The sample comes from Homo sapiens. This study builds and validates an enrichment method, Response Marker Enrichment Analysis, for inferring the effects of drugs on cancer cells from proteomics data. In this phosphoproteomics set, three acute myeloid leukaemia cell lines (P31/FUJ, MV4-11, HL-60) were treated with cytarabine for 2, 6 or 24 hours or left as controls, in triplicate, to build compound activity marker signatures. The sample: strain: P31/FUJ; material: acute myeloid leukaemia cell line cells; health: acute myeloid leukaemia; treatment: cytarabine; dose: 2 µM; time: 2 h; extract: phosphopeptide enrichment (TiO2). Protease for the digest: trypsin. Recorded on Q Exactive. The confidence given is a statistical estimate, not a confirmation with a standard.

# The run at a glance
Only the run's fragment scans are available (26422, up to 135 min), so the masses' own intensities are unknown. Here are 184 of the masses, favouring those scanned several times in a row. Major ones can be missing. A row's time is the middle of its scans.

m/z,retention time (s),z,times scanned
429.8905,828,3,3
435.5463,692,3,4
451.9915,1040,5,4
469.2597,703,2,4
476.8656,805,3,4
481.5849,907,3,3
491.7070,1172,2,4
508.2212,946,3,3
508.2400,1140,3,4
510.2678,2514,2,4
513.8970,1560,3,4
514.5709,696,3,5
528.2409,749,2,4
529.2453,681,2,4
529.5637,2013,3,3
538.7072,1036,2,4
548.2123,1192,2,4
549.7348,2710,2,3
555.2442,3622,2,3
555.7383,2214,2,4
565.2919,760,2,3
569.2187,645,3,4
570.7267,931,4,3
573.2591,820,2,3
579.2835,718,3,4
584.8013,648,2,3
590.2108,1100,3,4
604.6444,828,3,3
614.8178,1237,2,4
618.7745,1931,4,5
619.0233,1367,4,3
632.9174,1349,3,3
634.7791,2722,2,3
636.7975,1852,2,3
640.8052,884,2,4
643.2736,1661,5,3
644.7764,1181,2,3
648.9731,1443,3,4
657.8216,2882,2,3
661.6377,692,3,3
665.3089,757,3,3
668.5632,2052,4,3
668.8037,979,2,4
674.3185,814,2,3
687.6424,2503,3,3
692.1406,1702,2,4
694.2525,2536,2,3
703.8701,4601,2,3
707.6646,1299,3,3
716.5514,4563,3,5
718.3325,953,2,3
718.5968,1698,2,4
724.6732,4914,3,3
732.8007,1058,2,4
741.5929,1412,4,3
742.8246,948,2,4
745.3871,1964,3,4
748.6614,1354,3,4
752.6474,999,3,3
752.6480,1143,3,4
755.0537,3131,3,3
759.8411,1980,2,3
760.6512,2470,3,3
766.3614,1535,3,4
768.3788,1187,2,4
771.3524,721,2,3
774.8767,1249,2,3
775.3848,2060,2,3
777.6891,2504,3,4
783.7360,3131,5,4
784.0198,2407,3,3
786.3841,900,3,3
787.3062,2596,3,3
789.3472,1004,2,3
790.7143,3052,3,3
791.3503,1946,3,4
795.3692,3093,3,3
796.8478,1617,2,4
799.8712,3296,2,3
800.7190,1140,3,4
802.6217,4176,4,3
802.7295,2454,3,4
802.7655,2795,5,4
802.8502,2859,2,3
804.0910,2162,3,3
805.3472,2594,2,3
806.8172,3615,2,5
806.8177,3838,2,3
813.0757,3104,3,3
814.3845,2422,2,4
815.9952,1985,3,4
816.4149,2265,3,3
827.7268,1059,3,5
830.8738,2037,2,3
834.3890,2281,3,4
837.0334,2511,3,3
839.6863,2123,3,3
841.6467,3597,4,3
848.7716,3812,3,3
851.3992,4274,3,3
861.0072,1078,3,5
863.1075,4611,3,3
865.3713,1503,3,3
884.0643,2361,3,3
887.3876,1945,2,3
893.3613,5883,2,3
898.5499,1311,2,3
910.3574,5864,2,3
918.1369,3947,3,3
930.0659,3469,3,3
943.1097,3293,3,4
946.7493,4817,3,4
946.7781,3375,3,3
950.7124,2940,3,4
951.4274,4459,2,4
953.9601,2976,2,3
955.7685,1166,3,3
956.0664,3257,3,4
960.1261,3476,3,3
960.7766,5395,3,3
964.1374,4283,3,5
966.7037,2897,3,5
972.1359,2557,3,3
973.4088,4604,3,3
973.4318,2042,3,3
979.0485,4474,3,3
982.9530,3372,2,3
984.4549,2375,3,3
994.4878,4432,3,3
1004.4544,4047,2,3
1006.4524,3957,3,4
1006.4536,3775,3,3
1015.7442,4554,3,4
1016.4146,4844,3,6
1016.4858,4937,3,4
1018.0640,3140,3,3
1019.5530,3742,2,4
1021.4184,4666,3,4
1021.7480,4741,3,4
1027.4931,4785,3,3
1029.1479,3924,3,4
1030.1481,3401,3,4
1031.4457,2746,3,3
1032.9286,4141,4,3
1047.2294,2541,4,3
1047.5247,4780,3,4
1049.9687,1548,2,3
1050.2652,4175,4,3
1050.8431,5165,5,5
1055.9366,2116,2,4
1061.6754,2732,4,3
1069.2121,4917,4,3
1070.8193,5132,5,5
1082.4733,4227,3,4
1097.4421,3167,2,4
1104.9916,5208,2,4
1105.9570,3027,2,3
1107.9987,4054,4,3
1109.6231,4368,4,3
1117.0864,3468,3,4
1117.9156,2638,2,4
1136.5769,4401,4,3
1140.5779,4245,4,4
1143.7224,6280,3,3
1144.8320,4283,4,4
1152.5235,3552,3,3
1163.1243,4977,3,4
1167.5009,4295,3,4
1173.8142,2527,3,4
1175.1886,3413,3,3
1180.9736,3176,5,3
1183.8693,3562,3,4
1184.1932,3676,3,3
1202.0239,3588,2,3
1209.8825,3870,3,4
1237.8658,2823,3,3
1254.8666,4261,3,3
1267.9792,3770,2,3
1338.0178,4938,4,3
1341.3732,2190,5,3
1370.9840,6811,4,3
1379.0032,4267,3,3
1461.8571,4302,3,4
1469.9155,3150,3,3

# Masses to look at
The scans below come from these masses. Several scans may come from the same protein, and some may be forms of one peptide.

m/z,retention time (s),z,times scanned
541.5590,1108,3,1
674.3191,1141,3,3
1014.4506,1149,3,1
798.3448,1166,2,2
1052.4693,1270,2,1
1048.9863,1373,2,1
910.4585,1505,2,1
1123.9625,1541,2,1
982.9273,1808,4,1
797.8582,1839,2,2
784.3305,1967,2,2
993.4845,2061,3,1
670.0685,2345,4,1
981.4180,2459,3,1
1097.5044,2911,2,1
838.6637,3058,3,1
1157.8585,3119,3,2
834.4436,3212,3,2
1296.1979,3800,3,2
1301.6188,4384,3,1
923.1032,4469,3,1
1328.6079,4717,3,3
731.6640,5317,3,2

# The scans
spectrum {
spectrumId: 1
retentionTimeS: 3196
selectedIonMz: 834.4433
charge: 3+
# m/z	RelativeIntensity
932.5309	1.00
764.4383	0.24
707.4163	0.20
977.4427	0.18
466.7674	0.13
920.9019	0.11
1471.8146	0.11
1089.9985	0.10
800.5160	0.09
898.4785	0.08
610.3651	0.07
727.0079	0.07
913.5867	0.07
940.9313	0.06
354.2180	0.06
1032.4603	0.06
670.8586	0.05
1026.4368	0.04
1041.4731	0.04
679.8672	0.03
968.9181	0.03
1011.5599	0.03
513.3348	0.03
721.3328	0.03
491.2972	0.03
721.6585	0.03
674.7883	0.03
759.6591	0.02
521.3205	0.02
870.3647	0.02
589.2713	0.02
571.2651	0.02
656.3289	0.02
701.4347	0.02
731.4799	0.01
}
Likeliest peptide: S[+79.9663]PPKVPIVIQDDSLPAGPPPQIR
Match confidence: 0.90
Protein: SUZ RNA-binding domain-containing (SZRD1, Q7Z422)
Ion assignments: 610.3651 y(5), 707.4163 y(6), 764.4383 y(7), 932.5309 y(9), 466.7674 y(9)++, 589.2713 b(5), 898.4785 b(8), 1011.5599 b(9), 491.2972 b(5)-H3PO4, 571.2651 b(5)-H2O, 701.4347 b(7)-H3PO4, 913.5867 b(9)-H3PO4, 521.3205 b(10)-H3PO4++, 679.8672 b(13)-H3PO4++, 1471.8146 b(14)-H3PO4

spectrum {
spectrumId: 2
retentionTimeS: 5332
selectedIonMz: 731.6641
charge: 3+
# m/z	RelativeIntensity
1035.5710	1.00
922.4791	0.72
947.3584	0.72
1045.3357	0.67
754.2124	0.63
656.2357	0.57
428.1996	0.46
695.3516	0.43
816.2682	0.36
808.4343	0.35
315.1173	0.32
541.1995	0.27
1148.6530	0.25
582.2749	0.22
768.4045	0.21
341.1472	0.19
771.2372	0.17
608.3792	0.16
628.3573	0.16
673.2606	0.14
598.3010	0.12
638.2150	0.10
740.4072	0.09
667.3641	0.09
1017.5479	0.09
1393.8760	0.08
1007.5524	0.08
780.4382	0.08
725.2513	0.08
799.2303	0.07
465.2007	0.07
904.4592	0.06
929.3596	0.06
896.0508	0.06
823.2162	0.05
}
Likeliest peptide: GLGLPGC[+57.0215]IPGLLPENS[+79.9663]MDC[+57.0215]I
Match confidence: 0.60
Could also be: something unlisted (0.40)
Protein: Histone chaperone ASF1B (ASF1B, Q9NVP2), if the peptide is right
Ion assignments: 1045.3357 y(8), 768.4045 b(8), 922.4791 b(10), 1035.5710 b(11), 1148.6530 b(12), 947.3584 y(8)-H3PO4, 904.4592 b(10)-H2O, 1017.5479 b(11)-H2O, 740.4072 a(8), 341.1472 internal-PEN, 754.2124 internal-PENS[+79.9663]MD

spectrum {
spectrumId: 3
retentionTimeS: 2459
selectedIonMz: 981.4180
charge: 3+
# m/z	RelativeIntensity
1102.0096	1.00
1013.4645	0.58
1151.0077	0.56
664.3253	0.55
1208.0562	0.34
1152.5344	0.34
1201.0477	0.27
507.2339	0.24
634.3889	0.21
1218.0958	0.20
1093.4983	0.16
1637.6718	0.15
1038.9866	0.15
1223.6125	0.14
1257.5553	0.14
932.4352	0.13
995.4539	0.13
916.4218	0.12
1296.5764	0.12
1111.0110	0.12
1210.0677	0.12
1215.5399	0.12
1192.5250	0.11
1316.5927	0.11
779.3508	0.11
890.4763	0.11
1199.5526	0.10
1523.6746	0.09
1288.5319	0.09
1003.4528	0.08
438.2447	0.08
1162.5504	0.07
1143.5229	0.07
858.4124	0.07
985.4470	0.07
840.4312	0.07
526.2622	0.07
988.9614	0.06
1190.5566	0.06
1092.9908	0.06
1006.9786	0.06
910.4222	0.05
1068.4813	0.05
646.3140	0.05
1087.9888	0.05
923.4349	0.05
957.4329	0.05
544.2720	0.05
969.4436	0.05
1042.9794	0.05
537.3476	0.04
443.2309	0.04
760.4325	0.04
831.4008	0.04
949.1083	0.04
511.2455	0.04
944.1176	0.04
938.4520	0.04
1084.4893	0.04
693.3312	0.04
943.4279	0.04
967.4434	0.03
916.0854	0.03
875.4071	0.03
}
Likeliest peptide: SGGLQTPEC[+57.0215]LS[+79.9663]REGS[+79.9663]PIPHDPEFGSK
Match confidence: 0.85
Could also be: SGGLQT[+79.9663]PEC[+57.0215]LSREGS[+79.9663]PIPHDPEFGSK (0.05)
Protein: Forkhead box protein K1 (FOXK1, P85037)
Ion assignments (best match): 664.3253 y(6), 779.3508 y(7), 916.4218 y(8), 1013.4645 y(9), 507.2339 y(9)++, 1223.6125 y(11), 443.2309 b(5), 544.2720 b(6), 646.3140 y(6)-H2O, 995.4539 y(9)-H2O, 1151.0077 y(20)-H3PO4++, 526.2622 b(6)-H2O

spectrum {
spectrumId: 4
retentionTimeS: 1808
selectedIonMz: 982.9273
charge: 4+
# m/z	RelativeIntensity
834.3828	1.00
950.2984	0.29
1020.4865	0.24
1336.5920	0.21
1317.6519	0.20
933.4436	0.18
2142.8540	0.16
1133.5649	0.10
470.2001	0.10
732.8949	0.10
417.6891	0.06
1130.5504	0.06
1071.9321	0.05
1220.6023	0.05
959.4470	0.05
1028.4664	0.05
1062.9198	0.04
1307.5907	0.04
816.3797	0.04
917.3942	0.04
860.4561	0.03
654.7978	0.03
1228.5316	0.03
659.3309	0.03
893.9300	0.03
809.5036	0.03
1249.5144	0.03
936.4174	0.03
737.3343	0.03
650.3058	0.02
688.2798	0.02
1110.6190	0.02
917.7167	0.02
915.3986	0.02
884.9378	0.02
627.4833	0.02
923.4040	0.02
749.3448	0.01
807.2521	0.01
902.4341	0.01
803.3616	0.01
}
Likeliest peptide: AETASQSQRS[+79.9663]PISDNSGC[+57.0215]DAPGNSNPSLSVPSSAESEK
Match confidence: 0.75
Could also be: something unlisted (0.25)
Protein: Protein SCAF11 (SCAF11, Q99590), if the peptide is right
Ion assignments: 650.3058 y(6), 737.3343 y(7), 834.3828 y(8), 417.6891 y(8)++, 933.4436 y(9), 1020.4865 y(10), 1133.5649 y(11), 1220.6023 y(12), 1317.6519 y(13), 659.3309 y(13)++, 893.9300 y(18)++, 803.3616 b(8), 959.4470 b(9), 1336.5920 b(12), 2142.8540 b(20), 1071.9321 b(20)++, 1249.5144 b(24)++, 816.3797 y(8)-H2O, 884.9378 y(18)-H2O++, 1028.4664 b(10)-H3PO4, 1062.9198 b(20)-H2O++, 470.2001 internal-PGNSN

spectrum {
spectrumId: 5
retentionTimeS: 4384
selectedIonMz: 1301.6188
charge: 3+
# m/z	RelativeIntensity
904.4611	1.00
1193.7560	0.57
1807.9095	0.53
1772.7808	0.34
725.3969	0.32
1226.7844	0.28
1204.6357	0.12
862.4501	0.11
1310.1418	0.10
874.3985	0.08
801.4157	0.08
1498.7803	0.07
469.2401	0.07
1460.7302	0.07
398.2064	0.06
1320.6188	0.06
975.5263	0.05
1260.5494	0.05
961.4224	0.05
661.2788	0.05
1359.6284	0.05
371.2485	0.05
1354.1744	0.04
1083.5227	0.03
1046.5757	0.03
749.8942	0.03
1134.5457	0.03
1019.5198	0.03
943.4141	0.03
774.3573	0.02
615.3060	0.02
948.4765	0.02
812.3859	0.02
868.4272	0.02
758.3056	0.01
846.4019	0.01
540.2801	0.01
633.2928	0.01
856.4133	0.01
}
Likeliest peptide: LLPNGDYLNVS[+79.9663]PSDAVTTGTPPDFFSAALHPGGEPLR
Match confidence: 0.20
Could also be: LLPNGDYLNVSPS[+79.9663]DAVTTGTPPDFFSAALHPGGEPLR (0.15); LLPNGDYLNVSPSDAVTTGT[+79.9663]PPDFFSAALHPGGEPLR (0.10); LLPNGDYLNVSPSDAVT[+79.9663]TGTPPDFFSAALHPGGEPLR (0.05); something unlisted (0.50)
Protein: Insulin receptor substrate 2 (IRS2, Q9Y4H2), if the peptide is right
Ion assignments (best match): 725.3969 y(7), 862.4501 y(8), 975.5263 y(9), 1046.5757 y(10), 1204.6357 y(12), 1498.7803 y(14), 749.8942 y(14)++, 1807.9095 y(17), 904.4611 y(17)++, 1310.1418 y(26)-H2O++

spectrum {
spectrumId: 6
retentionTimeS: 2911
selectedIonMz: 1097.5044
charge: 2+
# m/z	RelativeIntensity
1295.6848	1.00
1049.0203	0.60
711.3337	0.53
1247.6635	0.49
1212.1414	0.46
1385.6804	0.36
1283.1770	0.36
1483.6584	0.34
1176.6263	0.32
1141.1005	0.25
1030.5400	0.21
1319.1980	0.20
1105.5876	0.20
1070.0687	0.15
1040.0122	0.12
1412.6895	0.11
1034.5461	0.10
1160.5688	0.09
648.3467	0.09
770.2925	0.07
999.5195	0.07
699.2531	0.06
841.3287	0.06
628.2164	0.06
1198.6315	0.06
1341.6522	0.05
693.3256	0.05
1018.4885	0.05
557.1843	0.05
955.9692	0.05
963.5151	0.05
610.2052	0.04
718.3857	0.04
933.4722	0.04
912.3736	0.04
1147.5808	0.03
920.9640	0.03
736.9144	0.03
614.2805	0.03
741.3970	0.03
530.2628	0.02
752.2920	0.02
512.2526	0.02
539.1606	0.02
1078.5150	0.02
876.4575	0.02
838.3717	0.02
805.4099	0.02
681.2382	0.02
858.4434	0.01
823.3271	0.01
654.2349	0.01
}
Likeliest peptide: LGHPEALSAGTGS[+79.9663]PQPPSFTY
Match confidence: 0.85
Could also be: something unlisted (0.15)
Protein: Zyxin (ZYX, Q15942)
Ion assignments: 614.2805 y(5), 711.3337 y(6), 718.3857 b(7), 805.4099 b(8), 876.4575 b(9), 933.4722 b(10), 1483.6584 b(15), 693.3256 y(6)-H2O, 858.4434 b(9)-H2O, 1160.5688 b(13)-H3PO4, 1385.6804 b(15)-H3PO4, 530.2628 internal-PPSFT

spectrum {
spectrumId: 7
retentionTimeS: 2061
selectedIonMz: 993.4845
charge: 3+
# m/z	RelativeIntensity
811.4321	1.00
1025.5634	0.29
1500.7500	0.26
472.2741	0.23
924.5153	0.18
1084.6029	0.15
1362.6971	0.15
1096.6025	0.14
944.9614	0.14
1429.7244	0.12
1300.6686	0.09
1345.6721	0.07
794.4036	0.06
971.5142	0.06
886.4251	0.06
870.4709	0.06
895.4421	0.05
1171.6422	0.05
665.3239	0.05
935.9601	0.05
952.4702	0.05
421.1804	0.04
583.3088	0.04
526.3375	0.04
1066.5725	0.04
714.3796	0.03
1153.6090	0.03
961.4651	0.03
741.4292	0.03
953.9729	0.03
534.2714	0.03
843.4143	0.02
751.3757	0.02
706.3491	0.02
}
Likeliest peptide: LKGQVSQETLSEEAS[+79.9663]SQATLPNQPVEK
Match confidence: 0.75
Could also be: LKGQVSQETLSEEASS[+79.9663]QATLPNQPVEK (0.20)
Protein: Fanconi anemia group I protein (FANCI, Q9NVI1)
Ion assignments (best match): 472.2741 y(4), 714.3796 y(6), 811.4321 y(7), 924.5153 y(8), 1025.5634 y(9), 1096.6025 y(10), 526.3375 b(5), 741.4292 b(7), 870.4709 b(8), 971.5142 b(9), 1084.6029 b(10), 1171.6422 b(11), 1300.6686 b(12), 1429.7244 b(13), 1500.7500 b(14), 583.3088 y(5)-NH3, 794.4036 y(7)-NH3, 1066.5725 b(10)-H2O, 1153.6090 b(11)-H2O, 706.3491 b(13)-H2O++, 665.3239 internal-PNQPVE

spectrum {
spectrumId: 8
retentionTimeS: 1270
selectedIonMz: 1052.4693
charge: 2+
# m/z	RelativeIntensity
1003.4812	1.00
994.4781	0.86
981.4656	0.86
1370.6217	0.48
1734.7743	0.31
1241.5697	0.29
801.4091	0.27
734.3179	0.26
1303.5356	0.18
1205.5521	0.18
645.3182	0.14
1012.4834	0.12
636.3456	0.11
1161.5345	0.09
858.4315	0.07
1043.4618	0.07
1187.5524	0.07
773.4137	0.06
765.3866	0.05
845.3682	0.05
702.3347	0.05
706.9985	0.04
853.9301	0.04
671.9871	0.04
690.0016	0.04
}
Likeliest peptide: KSSEGGVGVGPGGGDEPPTS[+79.9663]PR
Match confidence: 0.80
Could also be: KSSEGGVGVGPGGGDEPPT[+79.9663]SPR (0.10)
Protein: Insulin receptor substrate 2 (IRS2, Q9Y4H2)
Ion assignments (best match): 734.3179 y(6), 1303.5356 y(13), 645.3182 b(7), 702.3347 b(8), 801.4091 b(9), 858.4315 b(10), 1241.5697 b(15), 1370.6217 b(16), 636.3456 y(6)-H3PO4, 765.3866 y(7)-H3PO4, 845.3682 y(7)-H2O, 1205.5521 y(13)-H3PO4, 994.4781 b(12)-H2O, 1734.7743 b(20)-H3PO4, 773.4137 a(9), 1003.4812 parent-H3PO4++, 1043.4618 parent-H2O++

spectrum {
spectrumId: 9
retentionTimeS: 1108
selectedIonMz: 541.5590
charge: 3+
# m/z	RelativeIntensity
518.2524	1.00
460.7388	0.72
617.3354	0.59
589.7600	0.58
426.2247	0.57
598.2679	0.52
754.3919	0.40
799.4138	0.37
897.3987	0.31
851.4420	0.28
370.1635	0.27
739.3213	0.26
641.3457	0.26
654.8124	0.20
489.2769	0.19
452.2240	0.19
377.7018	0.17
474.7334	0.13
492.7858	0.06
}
Likeliest peptide: ESLC[+57.0215]DS[+79.9663]PHQNLSR
Match confidence: 0.90
Protein: U2 snRNP-associated SURP motif-containing protein (U2SURP, O15042)
Ion assignments: 489.2769 y(4), 617.3354 y(5), 754.3919 y(6), 377.7018 y(6)++, 851.4420 y(7), 426.2247 y(7)++, 460.7388 y(8)-H3PO4++, 518.2524 y(9)-H3PO4++, 598.2679 y(10)-H3PO4++, 654.8124 y(11)-H3PO4++

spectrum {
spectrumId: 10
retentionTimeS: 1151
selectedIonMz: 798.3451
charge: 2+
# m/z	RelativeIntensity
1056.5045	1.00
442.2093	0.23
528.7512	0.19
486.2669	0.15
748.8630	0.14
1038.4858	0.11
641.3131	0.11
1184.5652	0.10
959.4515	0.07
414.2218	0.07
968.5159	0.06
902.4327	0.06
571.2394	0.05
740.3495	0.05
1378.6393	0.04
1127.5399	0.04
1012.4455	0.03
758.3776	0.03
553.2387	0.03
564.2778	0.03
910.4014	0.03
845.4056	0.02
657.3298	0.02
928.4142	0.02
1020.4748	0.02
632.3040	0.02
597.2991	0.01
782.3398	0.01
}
Likeliest peptide: FS[+79.9663]PGAPGGSGSQPNQK
Match confidence: 0.99
Protein: Zyxin (ZYX, Q15942)
Ion assignments: 486.2669 y(4), 758.3776 y(7), 845.4056 y(8), 902.4327 y(9), 959.4515 y(10), 1056.5045 y(11), 528.7512 y(11)++, 1127.5399 y(12), 564.2778 y(12)++, 1184.5652 y(13), 641.3131 y(14)++, 597.2991 y(5)-NH3, 1038.4858 y(11)-H2O, 632.3040 y(14)-H2O++, 442.2093 b(5)-H3PO4, 1012.4455 b(12)-H3PO4

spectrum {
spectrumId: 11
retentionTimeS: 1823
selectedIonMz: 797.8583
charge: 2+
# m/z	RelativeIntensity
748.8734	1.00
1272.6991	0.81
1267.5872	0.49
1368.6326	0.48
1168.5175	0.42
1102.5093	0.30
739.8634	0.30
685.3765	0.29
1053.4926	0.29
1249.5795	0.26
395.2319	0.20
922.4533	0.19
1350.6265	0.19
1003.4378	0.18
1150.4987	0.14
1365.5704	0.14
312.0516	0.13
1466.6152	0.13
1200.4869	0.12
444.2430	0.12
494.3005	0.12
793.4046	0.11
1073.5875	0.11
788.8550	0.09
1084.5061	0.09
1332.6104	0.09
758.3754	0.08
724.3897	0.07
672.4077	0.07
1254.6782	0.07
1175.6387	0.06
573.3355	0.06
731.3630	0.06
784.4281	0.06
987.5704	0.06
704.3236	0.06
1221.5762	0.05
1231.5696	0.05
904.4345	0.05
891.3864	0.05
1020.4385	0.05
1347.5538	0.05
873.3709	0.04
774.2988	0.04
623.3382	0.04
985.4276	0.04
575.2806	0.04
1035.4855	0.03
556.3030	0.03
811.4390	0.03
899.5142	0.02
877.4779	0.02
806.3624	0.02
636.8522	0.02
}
Likeliest peptide: KTVDMES[+79.9663]TEVFTK
Match confidence: 0.98
Protein: Alpha-S2-casein (CSN1S2, P02663, Bos taurus), a common contaminant
Ion assignments: 395.2319 y(3), 494.3005 y(4), 623.3382 y(5), 724.3897 y(6), 891.3864 y(7), 1020.4385 y(8), 1365.5704 y(11), 1466.6152 y(12), 444.2430 b(4), 575.2806 b(5), 704.3236 b(6), 1200.4869 b(10), 1347.5538 b(11), 793.4046 y(7)-H3PO4, 873.3709 y(7)-H2O, 922.4533 y(8)-H3PO4, 1053.4926 y(9)-H3PO4, 1168.5175 y(10)-H3PO4, 1267.5872 y(11)-H3PO4, 1368.6326 y(12)-H3PO4, 1003.4378 b(9)-H3PO4, 1102.5093 b(10)-H3PO4, 1249.5795 b(11)-H3PO4, 1350.6265 b(12)-H3PO4, 748.8734 parent-H3PO4++, 788.8550 parent-H2O++

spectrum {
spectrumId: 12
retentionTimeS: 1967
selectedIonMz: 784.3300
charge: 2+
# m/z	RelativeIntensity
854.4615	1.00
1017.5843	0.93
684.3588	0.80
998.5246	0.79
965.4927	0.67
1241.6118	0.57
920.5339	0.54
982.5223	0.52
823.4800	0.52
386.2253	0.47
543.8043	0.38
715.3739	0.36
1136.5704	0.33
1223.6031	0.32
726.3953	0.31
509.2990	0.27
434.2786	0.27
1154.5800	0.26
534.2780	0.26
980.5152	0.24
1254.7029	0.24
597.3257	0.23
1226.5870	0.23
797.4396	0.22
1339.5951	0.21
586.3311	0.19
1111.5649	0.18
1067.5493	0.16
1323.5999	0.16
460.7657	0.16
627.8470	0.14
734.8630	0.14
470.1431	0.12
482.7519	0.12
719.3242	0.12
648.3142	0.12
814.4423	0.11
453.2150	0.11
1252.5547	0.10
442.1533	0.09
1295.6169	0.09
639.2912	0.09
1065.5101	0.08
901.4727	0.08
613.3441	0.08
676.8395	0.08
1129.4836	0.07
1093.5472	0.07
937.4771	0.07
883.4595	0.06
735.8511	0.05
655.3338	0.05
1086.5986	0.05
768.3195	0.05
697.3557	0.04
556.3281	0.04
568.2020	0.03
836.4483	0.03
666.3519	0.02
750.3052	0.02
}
Likeliest peptide: SSS[+79.9663]DEQGLSYSSLK
Match confidence: 0.60
Could also be: S[+79.9663]SSDEQGLSYSSLK (0.25); SS[+79.9663]SDEQGLSYSSLK (0.15)
Protein: Interleukin-1 receptor accessory protein (IL1RAP, Q9NPH3)
Ion assignments (best match): 597.3257 y(5), 684.3588 y(6), 797.4396 y(7), 854.4615 y(8), 982.5223 y(9), 1111.5649 y(10), 1226.5870 y(11), 666.3519 y(6)-H2O, 836.4483 y(8)-H2O, 965.4927 y(9)-NH3, 1093.5472 y(10)-H2O, 1295.6169 y(12)-H3PO4, 648.3142 y(12)-H3PO4++

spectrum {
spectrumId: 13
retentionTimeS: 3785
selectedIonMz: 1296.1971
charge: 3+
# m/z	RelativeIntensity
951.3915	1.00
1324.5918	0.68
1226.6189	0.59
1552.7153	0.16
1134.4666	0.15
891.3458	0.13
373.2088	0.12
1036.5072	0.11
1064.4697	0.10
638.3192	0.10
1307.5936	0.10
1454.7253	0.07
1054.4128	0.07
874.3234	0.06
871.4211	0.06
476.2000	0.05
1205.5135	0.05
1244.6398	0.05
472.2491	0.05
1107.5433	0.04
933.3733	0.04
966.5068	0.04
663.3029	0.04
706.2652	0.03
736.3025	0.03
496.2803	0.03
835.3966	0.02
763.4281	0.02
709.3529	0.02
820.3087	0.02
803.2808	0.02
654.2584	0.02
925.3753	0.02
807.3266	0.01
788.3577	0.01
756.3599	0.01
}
Likeliest peptide: ANFDEENAYFEDEEEDSSNVDLPYIPAENS[+79.9663]PTR
Match confidence: 0.80
Could also be: ANFDEENAYFEDEEEDSSNVDLPYIPAENSPT[+79.9663]R (0.10)
Protein: ATP-dependent RNA helicase DDX42 (DDX42, Q86XP3)
Ion assignments (best match): 654.2584 y(5), 951.3915 y(8), 476.2000 y(8)++, 1064.4697 y(9), 1324.5918 y(11), 1552.7153 y(13), 706.2652 b(6), 820.3087 b(7), 891.3458 b(8), 1054.4128 b(9), 756.3599 y(7)-H3PO4, 933.3733 y(8)-H2O, 966.5068 y(9)-H3PO4, 1226.6189 y(11)-H3PO4, 1454.7253 y(13)-H3PO4, 803.2808 b(7)-NH3, 874.3234 b(8)-NH3

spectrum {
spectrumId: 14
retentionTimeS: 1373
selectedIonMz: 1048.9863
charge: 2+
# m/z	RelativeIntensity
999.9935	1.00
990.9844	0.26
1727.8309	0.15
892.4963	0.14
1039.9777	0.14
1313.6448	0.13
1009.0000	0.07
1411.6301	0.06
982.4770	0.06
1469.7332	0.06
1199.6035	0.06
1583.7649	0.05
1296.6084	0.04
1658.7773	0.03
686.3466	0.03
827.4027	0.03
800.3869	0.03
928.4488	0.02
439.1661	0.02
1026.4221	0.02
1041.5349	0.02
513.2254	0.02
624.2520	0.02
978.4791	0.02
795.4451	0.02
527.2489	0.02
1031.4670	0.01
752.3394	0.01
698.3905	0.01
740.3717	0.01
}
Likeliest peptide: KGTENGVNGTLTSNVADS[+79.9663]PR
Match confidence: 0.99
Protein: Translocating chain-associated membrane protein 1 (TRAM1, Q15629)
Ion assignments: 439.1661 y(3), 1026.4221 y(9), 1411.6301 y(13), 686.3466 b(7), 800.3869 b(8), 1658.7773 b(17), 527.2489 y(5)-H3PO4, 740.3717 y(7)-H3PO4, 827.4027 y(8)-H3PO4, 928.4488 y(9)-H3PO4, 1041.5349 y(10)-H3PO4, 1199.6035 y(12)-H3PO4, 1313.6448 y(13)-H3PO4, 1469.7332 y(15)-H3PO4, 1583.7649 y(16)-H3PO4, 513.2254 b(5)-NH3, 1727.8309 b(18)-H3PO4, 999.9935 parent-H3PO4++, 1039.9777 parent-H2O++

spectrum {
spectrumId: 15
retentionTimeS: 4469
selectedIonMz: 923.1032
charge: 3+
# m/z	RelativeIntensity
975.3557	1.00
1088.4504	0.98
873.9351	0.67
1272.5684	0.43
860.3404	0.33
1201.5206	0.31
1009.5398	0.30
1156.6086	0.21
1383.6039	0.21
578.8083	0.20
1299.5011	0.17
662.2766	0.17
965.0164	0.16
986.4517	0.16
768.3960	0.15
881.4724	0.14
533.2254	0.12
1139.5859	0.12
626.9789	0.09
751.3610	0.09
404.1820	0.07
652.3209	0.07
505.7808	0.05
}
Likeliest peptide: LVQGGGAANLQFIQALLDS[+79.9663]EEENDR
Match confidence: 0.99
Protein: DDB1- and CUL4-associated factor 11 (DCAF11, Q8TEB1)
Ion assignments: 404.1820 y(3), 533.2254 y(4), 662.2766 y(5), 1299.5011 y(10), 768.3960 b(9), 881.4724 b(10), 1009.5398 b(11), 1156.6086 b(12), 860.3404 y(7)-H3PO4, 975.3557 y(8)-H3PO4, 1088.4504 y(9)-H3PO4, 1201.5206 y(10)-H3PO4, 1272.5684 y(11)-H3PO4, 751.3610 b(9)-NH3, 1139.5859 b(12)-NH3

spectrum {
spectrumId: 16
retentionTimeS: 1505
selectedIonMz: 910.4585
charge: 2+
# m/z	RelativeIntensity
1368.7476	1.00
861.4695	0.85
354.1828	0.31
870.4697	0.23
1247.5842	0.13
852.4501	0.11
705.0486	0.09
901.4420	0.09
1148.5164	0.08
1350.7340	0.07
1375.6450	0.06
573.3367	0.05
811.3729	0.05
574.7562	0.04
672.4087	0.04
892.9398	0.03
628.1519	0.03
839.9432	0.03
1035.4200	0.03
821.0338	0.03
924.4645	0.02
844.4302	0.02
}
Likeliest peptide: ARGS[+79.9663]PPTSSNIVQGQIK
Match confidence: 0.85
Could also be: something unlisted (0.15)
Protein: WD repeat-containing protein 7 (WDR7, Q9Y4E6)
Ion assignments: 573.3367 y(5), 672.4087 y(6), 1368.7476 y(13), 1035.4200 b(10), 1148.5164 b(11), 574.7562 b(11)++, 1247.5842 b(12), 1375.6450 b(13), 1350.7340 y(13)-H2O, 354.1828 b(4)-H3PO4, 861.4695 parent-H3PO4++, 901.4420 parent-H2O++

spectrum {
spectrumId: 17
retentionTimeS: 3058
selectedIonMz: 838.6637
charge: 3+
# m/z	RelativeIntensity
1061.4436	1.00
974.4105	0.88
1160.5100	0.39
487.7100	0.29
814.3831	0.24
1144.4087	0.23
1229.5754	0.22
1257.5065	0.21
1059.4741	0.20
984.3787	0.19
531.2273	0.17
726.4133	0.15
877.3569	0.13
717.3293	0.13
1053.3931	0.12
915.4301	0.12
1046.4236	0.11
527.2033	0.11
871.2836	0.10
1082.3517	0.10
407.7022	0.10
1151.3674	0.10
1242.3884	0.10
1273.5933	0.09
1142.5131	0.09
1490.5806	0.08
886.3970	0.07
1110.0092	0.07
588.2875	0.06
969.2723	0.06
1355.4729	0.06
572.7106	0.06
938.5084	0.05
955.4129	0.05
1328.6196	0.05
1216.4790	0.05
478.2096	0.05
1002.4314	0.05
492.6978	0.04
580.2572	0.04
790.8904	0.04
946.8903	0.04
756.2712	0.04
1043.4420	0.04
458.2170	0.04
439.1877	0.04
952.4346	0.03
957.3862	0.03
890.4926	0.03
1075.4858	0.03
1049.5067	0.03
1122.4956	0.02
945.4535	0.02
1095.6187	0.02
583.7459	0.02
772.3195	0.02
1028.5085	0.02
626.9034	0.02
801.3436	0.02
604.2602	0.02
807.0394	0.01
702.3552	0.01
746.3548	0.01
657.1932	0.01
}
Likeliest peptide: no peptide assigned

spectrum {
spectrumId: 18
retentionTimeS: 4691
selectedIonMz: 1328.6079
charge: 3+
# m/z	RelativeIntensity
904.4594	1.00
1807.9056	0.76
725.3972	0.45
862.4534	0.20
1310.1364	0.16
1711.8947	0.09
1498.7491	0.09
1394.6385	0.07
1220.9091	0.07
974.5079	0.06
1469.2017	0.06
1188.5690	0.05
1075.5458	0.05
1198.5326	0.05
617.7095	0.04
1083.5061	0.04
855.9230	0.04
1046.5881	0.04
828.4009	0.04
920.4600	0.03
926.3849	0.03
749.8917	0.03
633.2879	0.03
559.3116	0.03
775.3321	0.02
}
Likeliest peptide: LLPNGDYLNVS[+79.9663]PSDAVTT[+79.9663]GTPPDFFSAALHPGGEPLR isolated at M+1
Match confidence: 0.20
Could also be: LLPNGDYLNVS[+79.9663]PSDAVT[+79.9663]TGTPPDFFSAALHPGGEPLR isolated at M+1 (0.15); LLPNGDYLNVS[+79.9663]PSDAVTTGT[+79.9663]PPDFFSAALHPGGEPLR isolated at M+1 (0.15); LLPNGDYLNVS[+79.9663]PS[+79.9663]DAVTTGTPPDFFSAALHPGGEPLR isolated at M+1 (0.15); something unlisted (0.35)
Protein: Insulin receptor substrate 2 (IRS2, Q9Y4H2), if the peptide is right
Ion assignments (best match): 725.3972 y(7), 862.4534 y(8), 1046.5881 y(10), 559.3116 y(11)++, 749.8917 y(14)++, 855.9230 y(16)++, 1807.9056 y(17), 904.4594 y(17)++, 974.5079 y(19)-H2O++, 1075.5458 y(21)-H3PO4++, 1310.1364 y(26)-H3PO4++

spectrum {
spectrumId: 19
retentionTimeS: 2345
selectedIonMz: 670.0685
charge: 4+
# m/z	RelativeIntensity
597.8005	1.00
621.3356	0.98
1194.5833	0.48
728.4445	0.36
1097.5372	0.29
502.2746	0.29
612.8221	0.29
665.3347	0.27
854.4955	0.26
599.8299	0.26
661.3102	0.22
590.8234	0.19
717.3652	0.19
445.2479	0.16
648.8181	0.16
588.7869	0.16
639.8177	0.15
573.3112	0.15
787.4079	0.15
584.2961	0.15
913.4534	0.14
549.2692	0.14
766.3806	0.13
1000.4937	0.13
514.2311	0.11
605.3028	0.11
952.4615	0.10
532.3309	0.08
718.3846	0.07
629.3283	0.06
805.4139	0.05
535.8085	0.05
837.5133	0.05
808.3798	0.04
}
Against scan 6, the neutral mass is about 483.25 Da heavier. Recurring here: scan 6's b(7) and b(8). Moved by the same mass: that scan's y(5) to 1097.5372 (y(9) here), y(6) to 1194.5833 (y(10) here).
Likeliest peptide: LGHPEALSAGTGS[+79.9663]PQPPSFTYAQQR
Match confidence: 0.75
Could also be: LGHPEALSAGT[+79.9663]GSPQPPSFTYAQQR (0.10); something unlisted (0.15)
Protein: Zyxin (ZYX, Q15942)
Ion assignments (best match): 502.2746 y(4), 665.3347 y(5), 766.3806 y(6), 913.4534 y(7), 1000.4937 y(8), 1097.5372 y(9), 549.2692 y(9)++, 1194.5833 y(10), 597.8005 y(10)++, 605.3028 b(6), 718.3846 b(7), 805.4139 b(8), 588.7869 y(10)-H2O++, 787.4079 b(8)-H2O

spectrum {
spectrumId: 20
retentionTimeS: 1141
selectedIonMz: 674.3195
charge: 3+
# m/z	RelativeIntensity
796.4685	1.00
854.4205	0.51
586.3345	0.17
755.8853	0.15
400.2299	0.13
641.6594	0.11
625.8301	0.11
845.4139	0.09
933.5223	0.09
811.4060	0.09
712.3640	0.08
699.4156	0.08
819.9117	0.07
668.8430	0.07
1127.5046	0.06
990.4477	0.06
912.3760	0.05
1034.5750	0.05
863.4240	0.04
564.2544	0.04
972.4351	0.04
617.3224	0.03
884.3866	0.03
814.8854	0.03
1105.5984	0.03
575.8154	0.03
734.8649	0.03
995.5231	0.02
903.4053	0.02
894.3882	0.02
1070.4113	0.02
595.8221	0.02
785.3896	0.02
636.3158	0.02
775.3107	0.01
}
Likeliest peptide: SKS[+79.9663]QSSGSSATHPISVPGAR
Match confidence: 0.60
Could also be: S[+79.9663]KSQSSGSSATHPISVPGAR (0.40)
Protein: Insulin receptor substrate 2 (IRS2, Q9Y4H2)
Ion assignments (best match): 400.2299 y(4), 586.3345 y(6), 699.4156 y(7), 796.4685 y(8), 933.5223 y(9), 1034.5750 y(10), 1105.5984 y(11), 668.8430 y(14)++, 712.3640 y(15)++, 755.8853 y(16)++, 819.9117 y(17)++, 903.4053 y(18)++, 811.4060 y(17)-NH3++, 854.4205 y(18)-H3PO4++, 990.4477 b(11)-H3PO4, 1070.4113 b(11)-H2O, 1127.5046 b(12)-H3PO4, 564.2544 b(12)-H3PO4++, 641.6594 parent-H3PO4+++

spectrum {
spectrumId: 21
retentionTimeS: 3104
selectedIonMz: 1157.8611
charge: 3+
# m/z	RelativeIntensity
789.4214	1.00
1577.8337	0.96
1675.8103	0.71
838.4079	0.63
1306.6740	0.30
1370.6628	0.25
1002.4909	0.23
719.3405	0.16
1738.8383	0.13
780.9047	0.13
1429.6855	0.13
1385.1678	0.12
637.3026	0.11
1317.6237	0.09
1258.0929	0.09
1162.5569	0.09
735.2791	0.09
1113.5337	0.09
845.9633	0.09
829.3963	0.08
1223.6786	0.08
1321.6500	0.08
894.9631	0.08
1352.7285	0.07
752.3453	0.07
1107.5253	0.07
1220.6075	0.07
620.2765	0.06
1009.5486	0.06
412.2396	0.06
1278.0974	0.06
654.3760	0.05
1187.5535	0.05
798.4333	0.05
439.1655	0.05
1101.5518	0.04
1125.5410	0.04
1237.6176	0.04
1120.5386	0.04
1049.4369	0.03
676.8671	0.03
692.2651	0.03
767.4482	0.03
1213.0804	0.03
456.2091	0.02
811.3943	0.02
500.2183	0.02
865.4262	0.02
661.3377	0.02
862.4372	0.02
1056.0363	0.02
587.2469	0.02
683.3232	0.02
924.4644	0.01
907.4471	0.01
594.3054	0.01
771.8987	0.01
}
Likeliest peptide: VEMGTSSQNDVDM[+15.9949]SWIPQETLNQINKAS[+79.9663]PR
Match confidence: 0.90
Protein: Translocon-associated protein subunit alpha (SSR1, P43307)
Ion assignments: 439.1655 y(3), 752.3453 y(6), 865.4262 y(7), 1107.5253 y(9), 1220.6075 y(10), 1321.6500 y(11), 661.3377 y(11)++, 1675.8103 y(14), 838.4079 y(14)++, 894.9631 y(15)++, 1162.5569 y(19)++, 1049.4369 b(10), 654.3760 y(6)-H3PO4, 767.4482 y(7)-H3PO4, 1009.5486 y(9)-H3PO4, 1223.6786 y(11)-H3PO4, 1352.7285 y(12)-H3PO4, 676.8671 y(12)-H3PO4++, 1577.8337 y(14)-H3PO4, 789.4214 y(14)-H3PO4++, 829.3963 y(14)-H2O++, 845.9633 y(15)-H3PO4++, 1056.0363 y(18)-H3PO4++, 1113.5337 y(19)-H3PO4++, 1317.6237 y(22)-H2O++, 1385.1678 y(24)-H3PO4++, 500.2183 b(5)-H2O, 587.2469 b(6)-H2O, 456.2091 internal-PQET

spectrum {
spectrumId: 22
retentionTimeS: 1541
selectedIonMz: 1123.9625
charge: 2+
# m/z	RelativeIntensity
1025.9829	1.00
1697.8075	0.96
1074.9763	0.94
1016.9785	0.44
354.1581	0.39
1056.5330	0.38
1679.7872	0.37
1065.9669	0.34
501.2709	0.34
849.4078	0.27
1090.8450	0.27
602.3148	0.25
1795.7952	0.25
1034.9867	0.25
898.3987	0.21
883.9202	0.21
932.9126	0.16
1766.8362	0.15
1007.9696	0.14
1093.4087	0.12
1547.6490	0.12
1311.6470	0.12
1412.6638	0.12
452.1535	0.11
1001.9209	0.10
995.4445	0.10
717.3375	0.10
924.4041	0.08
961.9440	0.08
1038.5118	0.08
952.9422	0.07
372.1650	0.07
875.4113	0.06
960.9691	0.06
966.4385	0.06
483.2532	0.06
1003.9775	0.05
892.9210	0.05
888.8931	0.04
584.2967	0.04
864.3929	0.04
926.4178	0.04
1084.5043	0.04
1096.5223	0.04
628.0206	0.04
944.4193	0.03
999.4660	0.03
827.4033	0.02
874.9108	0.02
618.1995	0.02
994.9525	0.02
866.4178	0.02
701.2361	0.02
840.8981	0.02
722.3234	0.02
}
Likeliest peptide: FHS[+79.9663]PSTTWS[+79.9663]PNKDTPQEK
Match confidence: 0.99
Protein: Protein SCAF11 (SCAF11, Q99590)
Ion assignments: 501.2709 y(4), 602.3148 y(5), 717.3375 y(6), 1056.5330 y(9), 1795.7952 y(15), 898.3987 y(15)++, 483.2532 y(4)-H2O, 1697.8075 y(15)-H3PO4, 849.4078 y(15)-H3PO4++, 932.9126 y(16)-H3PO4++, 354.1581 b(3)-H3PO4, 926.4178 b(8)-H3PO4, 1093.4087 b(9)-H3PO4, 1001.9209 b(17)-H3PO4++, 1074.9763 parent-H3PO4++

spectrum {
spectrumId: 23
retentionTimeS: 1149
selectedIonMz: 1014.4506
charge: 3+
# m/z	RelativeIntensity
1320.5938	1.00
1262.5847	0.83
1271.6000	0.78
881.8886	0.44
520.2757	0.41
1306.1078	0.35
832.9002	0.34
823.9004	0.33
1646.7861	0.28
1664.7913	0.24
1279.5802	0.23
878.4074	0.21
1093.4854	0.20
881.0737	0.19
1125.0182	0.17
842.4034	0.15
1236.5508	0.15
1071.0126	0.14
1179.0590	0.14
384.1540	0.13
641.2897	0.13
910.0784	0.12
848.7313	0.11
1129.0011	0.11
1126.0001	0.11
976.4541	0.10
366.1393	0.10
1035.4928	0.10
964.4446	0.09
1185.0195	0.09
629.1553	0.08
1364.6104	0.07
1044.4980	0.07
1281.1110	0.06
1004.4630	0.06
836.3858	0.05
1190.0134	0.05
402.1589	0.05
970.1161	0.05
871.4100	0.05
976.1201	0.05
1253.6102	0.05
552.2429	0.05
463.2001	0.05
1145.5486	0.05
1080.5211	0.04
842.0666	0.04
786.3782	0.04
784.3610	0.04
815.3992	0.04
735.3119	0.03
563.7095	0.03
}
Likeliest peptide: EGQSPASQAGTQHPPAQATAHSQSS[+79.9663]PEFK
Match confidence: 0.50
Could also be: EGQSPASQAGTQHPPAQATAHS[+79.9663]QSSPEFK (0.20); EGQSPASQAGTQHPPAQATAHSQS[+79.9663]SPEFK (0.10); EGQSPASQAGTQHPPAQAT[+79.9663]AHSQSSPEFK (0.05)
Protein: Ras and Rab interactor 3 (RIN3, Q8TB24)
Ion assignments (best match): 520.2757 y(4), 881.8886 y(16)++, 1093.4854 y(20)++, 1129.0011 y(21)++, 1236.5508 y(23)++, 1320.5938 y(25)++, 402.1589 b(4), 1279.5802 b(13), 1271.6000 y(12)-H3PO4, 1664.7913 y(16)-H3PO4, 832.9002 y(16)-H3PO4++, 1044.4980 y(20)-H3PO4++, 384.1540 b(4)-H2O, 552.2429 b(6)-H2O, 1126.0001 b(23)-NH3++

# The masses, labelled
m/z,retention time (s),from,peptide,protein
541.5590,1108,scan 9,ESLC[+57.0215]DS[+79.9663]PHQNLSR,U2SURP
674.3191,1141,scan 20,SKS[+79.9663]QSSGSSATHPISVPGAR (site uncertain),IRS2
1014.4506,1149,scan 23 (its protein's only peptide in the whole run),EGQSPASQAGTQHPPAQATAHSQSS[+79.9663]PEFK (site uncertain),RIN3 (rests on one peptide)
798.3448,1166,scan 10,FS[+79.9663]PGAPGGSGSQPNQK,ZYX
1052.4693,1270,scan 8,KSSEGGVGVGPGGGDEPPTS[+79.9663]PR (site uncertain),IRS2
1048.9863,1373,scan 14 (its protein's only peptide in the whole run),KGTENGVNGTLTSNVADS[+79.9663]PR,TRAM1 (rests on one peptide)
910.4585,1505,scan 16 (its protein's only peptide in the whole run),ARGS[+79.9663]PPTSSNIVQGQIK,WDR7 (rests on one peptide)
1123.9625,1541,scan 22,FHS[+79.9663]PSTTWS[+79.9663]PNKDTPQEK,SCAF11
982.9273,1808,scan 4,AETASQSQRS[+79.9663]PISDNSGC[+57.0215]DAPGNSNPSLSVPSSAESEK (uncertain),"SCAF11, if the peptide is right"
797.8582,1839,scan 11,KTVDMES[+79.9663]TEVFTK,"CSN1S2 of Bos taurus, a contaminant"
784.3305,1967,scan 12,SSS[+79.9663]DEQGLSYSSLK (site uncertain),IL1RAP
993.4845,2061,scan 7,LKGQVSQETLSEEAS[+79.9663]SQATLPNQPVEK (site uncertain),FANCI
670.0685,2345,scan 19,LGHPEALSAGTGS[+79.9663]PQPPSFTYAQQR (site uncertain),ZYX
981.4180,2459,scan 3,SGGLQTPEC[+57.0215]LS[+79.9663]REGS[+79.9663]PIPHDPEFGSK (site uncertain),FOXK1
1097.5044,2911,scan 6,LGHPEALSAGTGS[+79.9663]PQPPSFTY,ZYX
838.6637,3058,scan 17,unknown,-
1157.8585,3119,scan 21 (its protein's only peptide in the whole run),VEMGTSSQNDVDM[+15.9949]SWIPQETLNQINKAS[+79.9663]PR,SSR1 (rests on one peptide)
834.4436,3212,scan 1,S[+79.9663]PPKVPIVIQDDSLPAGPPPQIR,SZRD1
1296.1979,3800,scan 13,ANFDEENAYFEDEEEDSSNVDLPYIPAENS[+79.9663]PTR (site uncertain),DDX42
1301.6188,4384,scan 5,LLPNGDYLNVS[+79.9663]PSDAVTTGTPPDFFSAALHPGGEPLR (only a guess),"IRS2, if the peptide is right"
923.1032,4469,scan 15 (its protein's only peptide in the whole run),LVQGGGAANLQFIQALLDS[+79.9663]EEENDR,DCAF11 (rests on one peptide)
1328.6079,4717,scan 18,LLPNGDYLNVS[+79.9663]PSDAVTT[+79.9663]GTPPDFFSAALHPGGEPLR isolated at M+1 (only a guess),"IRS2, if the peptide is right"
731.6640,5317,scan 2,GLGLPGC[+57.0215]IPGLLPENS[+79.9663]MDC[+57.0215]I (uncertain),"ASF1B, if the peptide is right"

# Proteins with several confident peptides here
- Scans 6, 10 and 19: 3 peptides of Zyxin (ZYX, Q15942). These scans cover residues 280-320 of its 572 residues.
- Scans 8 and 20: 2 peptides of Insulin receptor substrate 2 (IRS2, Q9Y4H2). These scans cover residues 304-323 and 1184-1205 of its 1338 residues. Scans 5 and 18 may belong here too.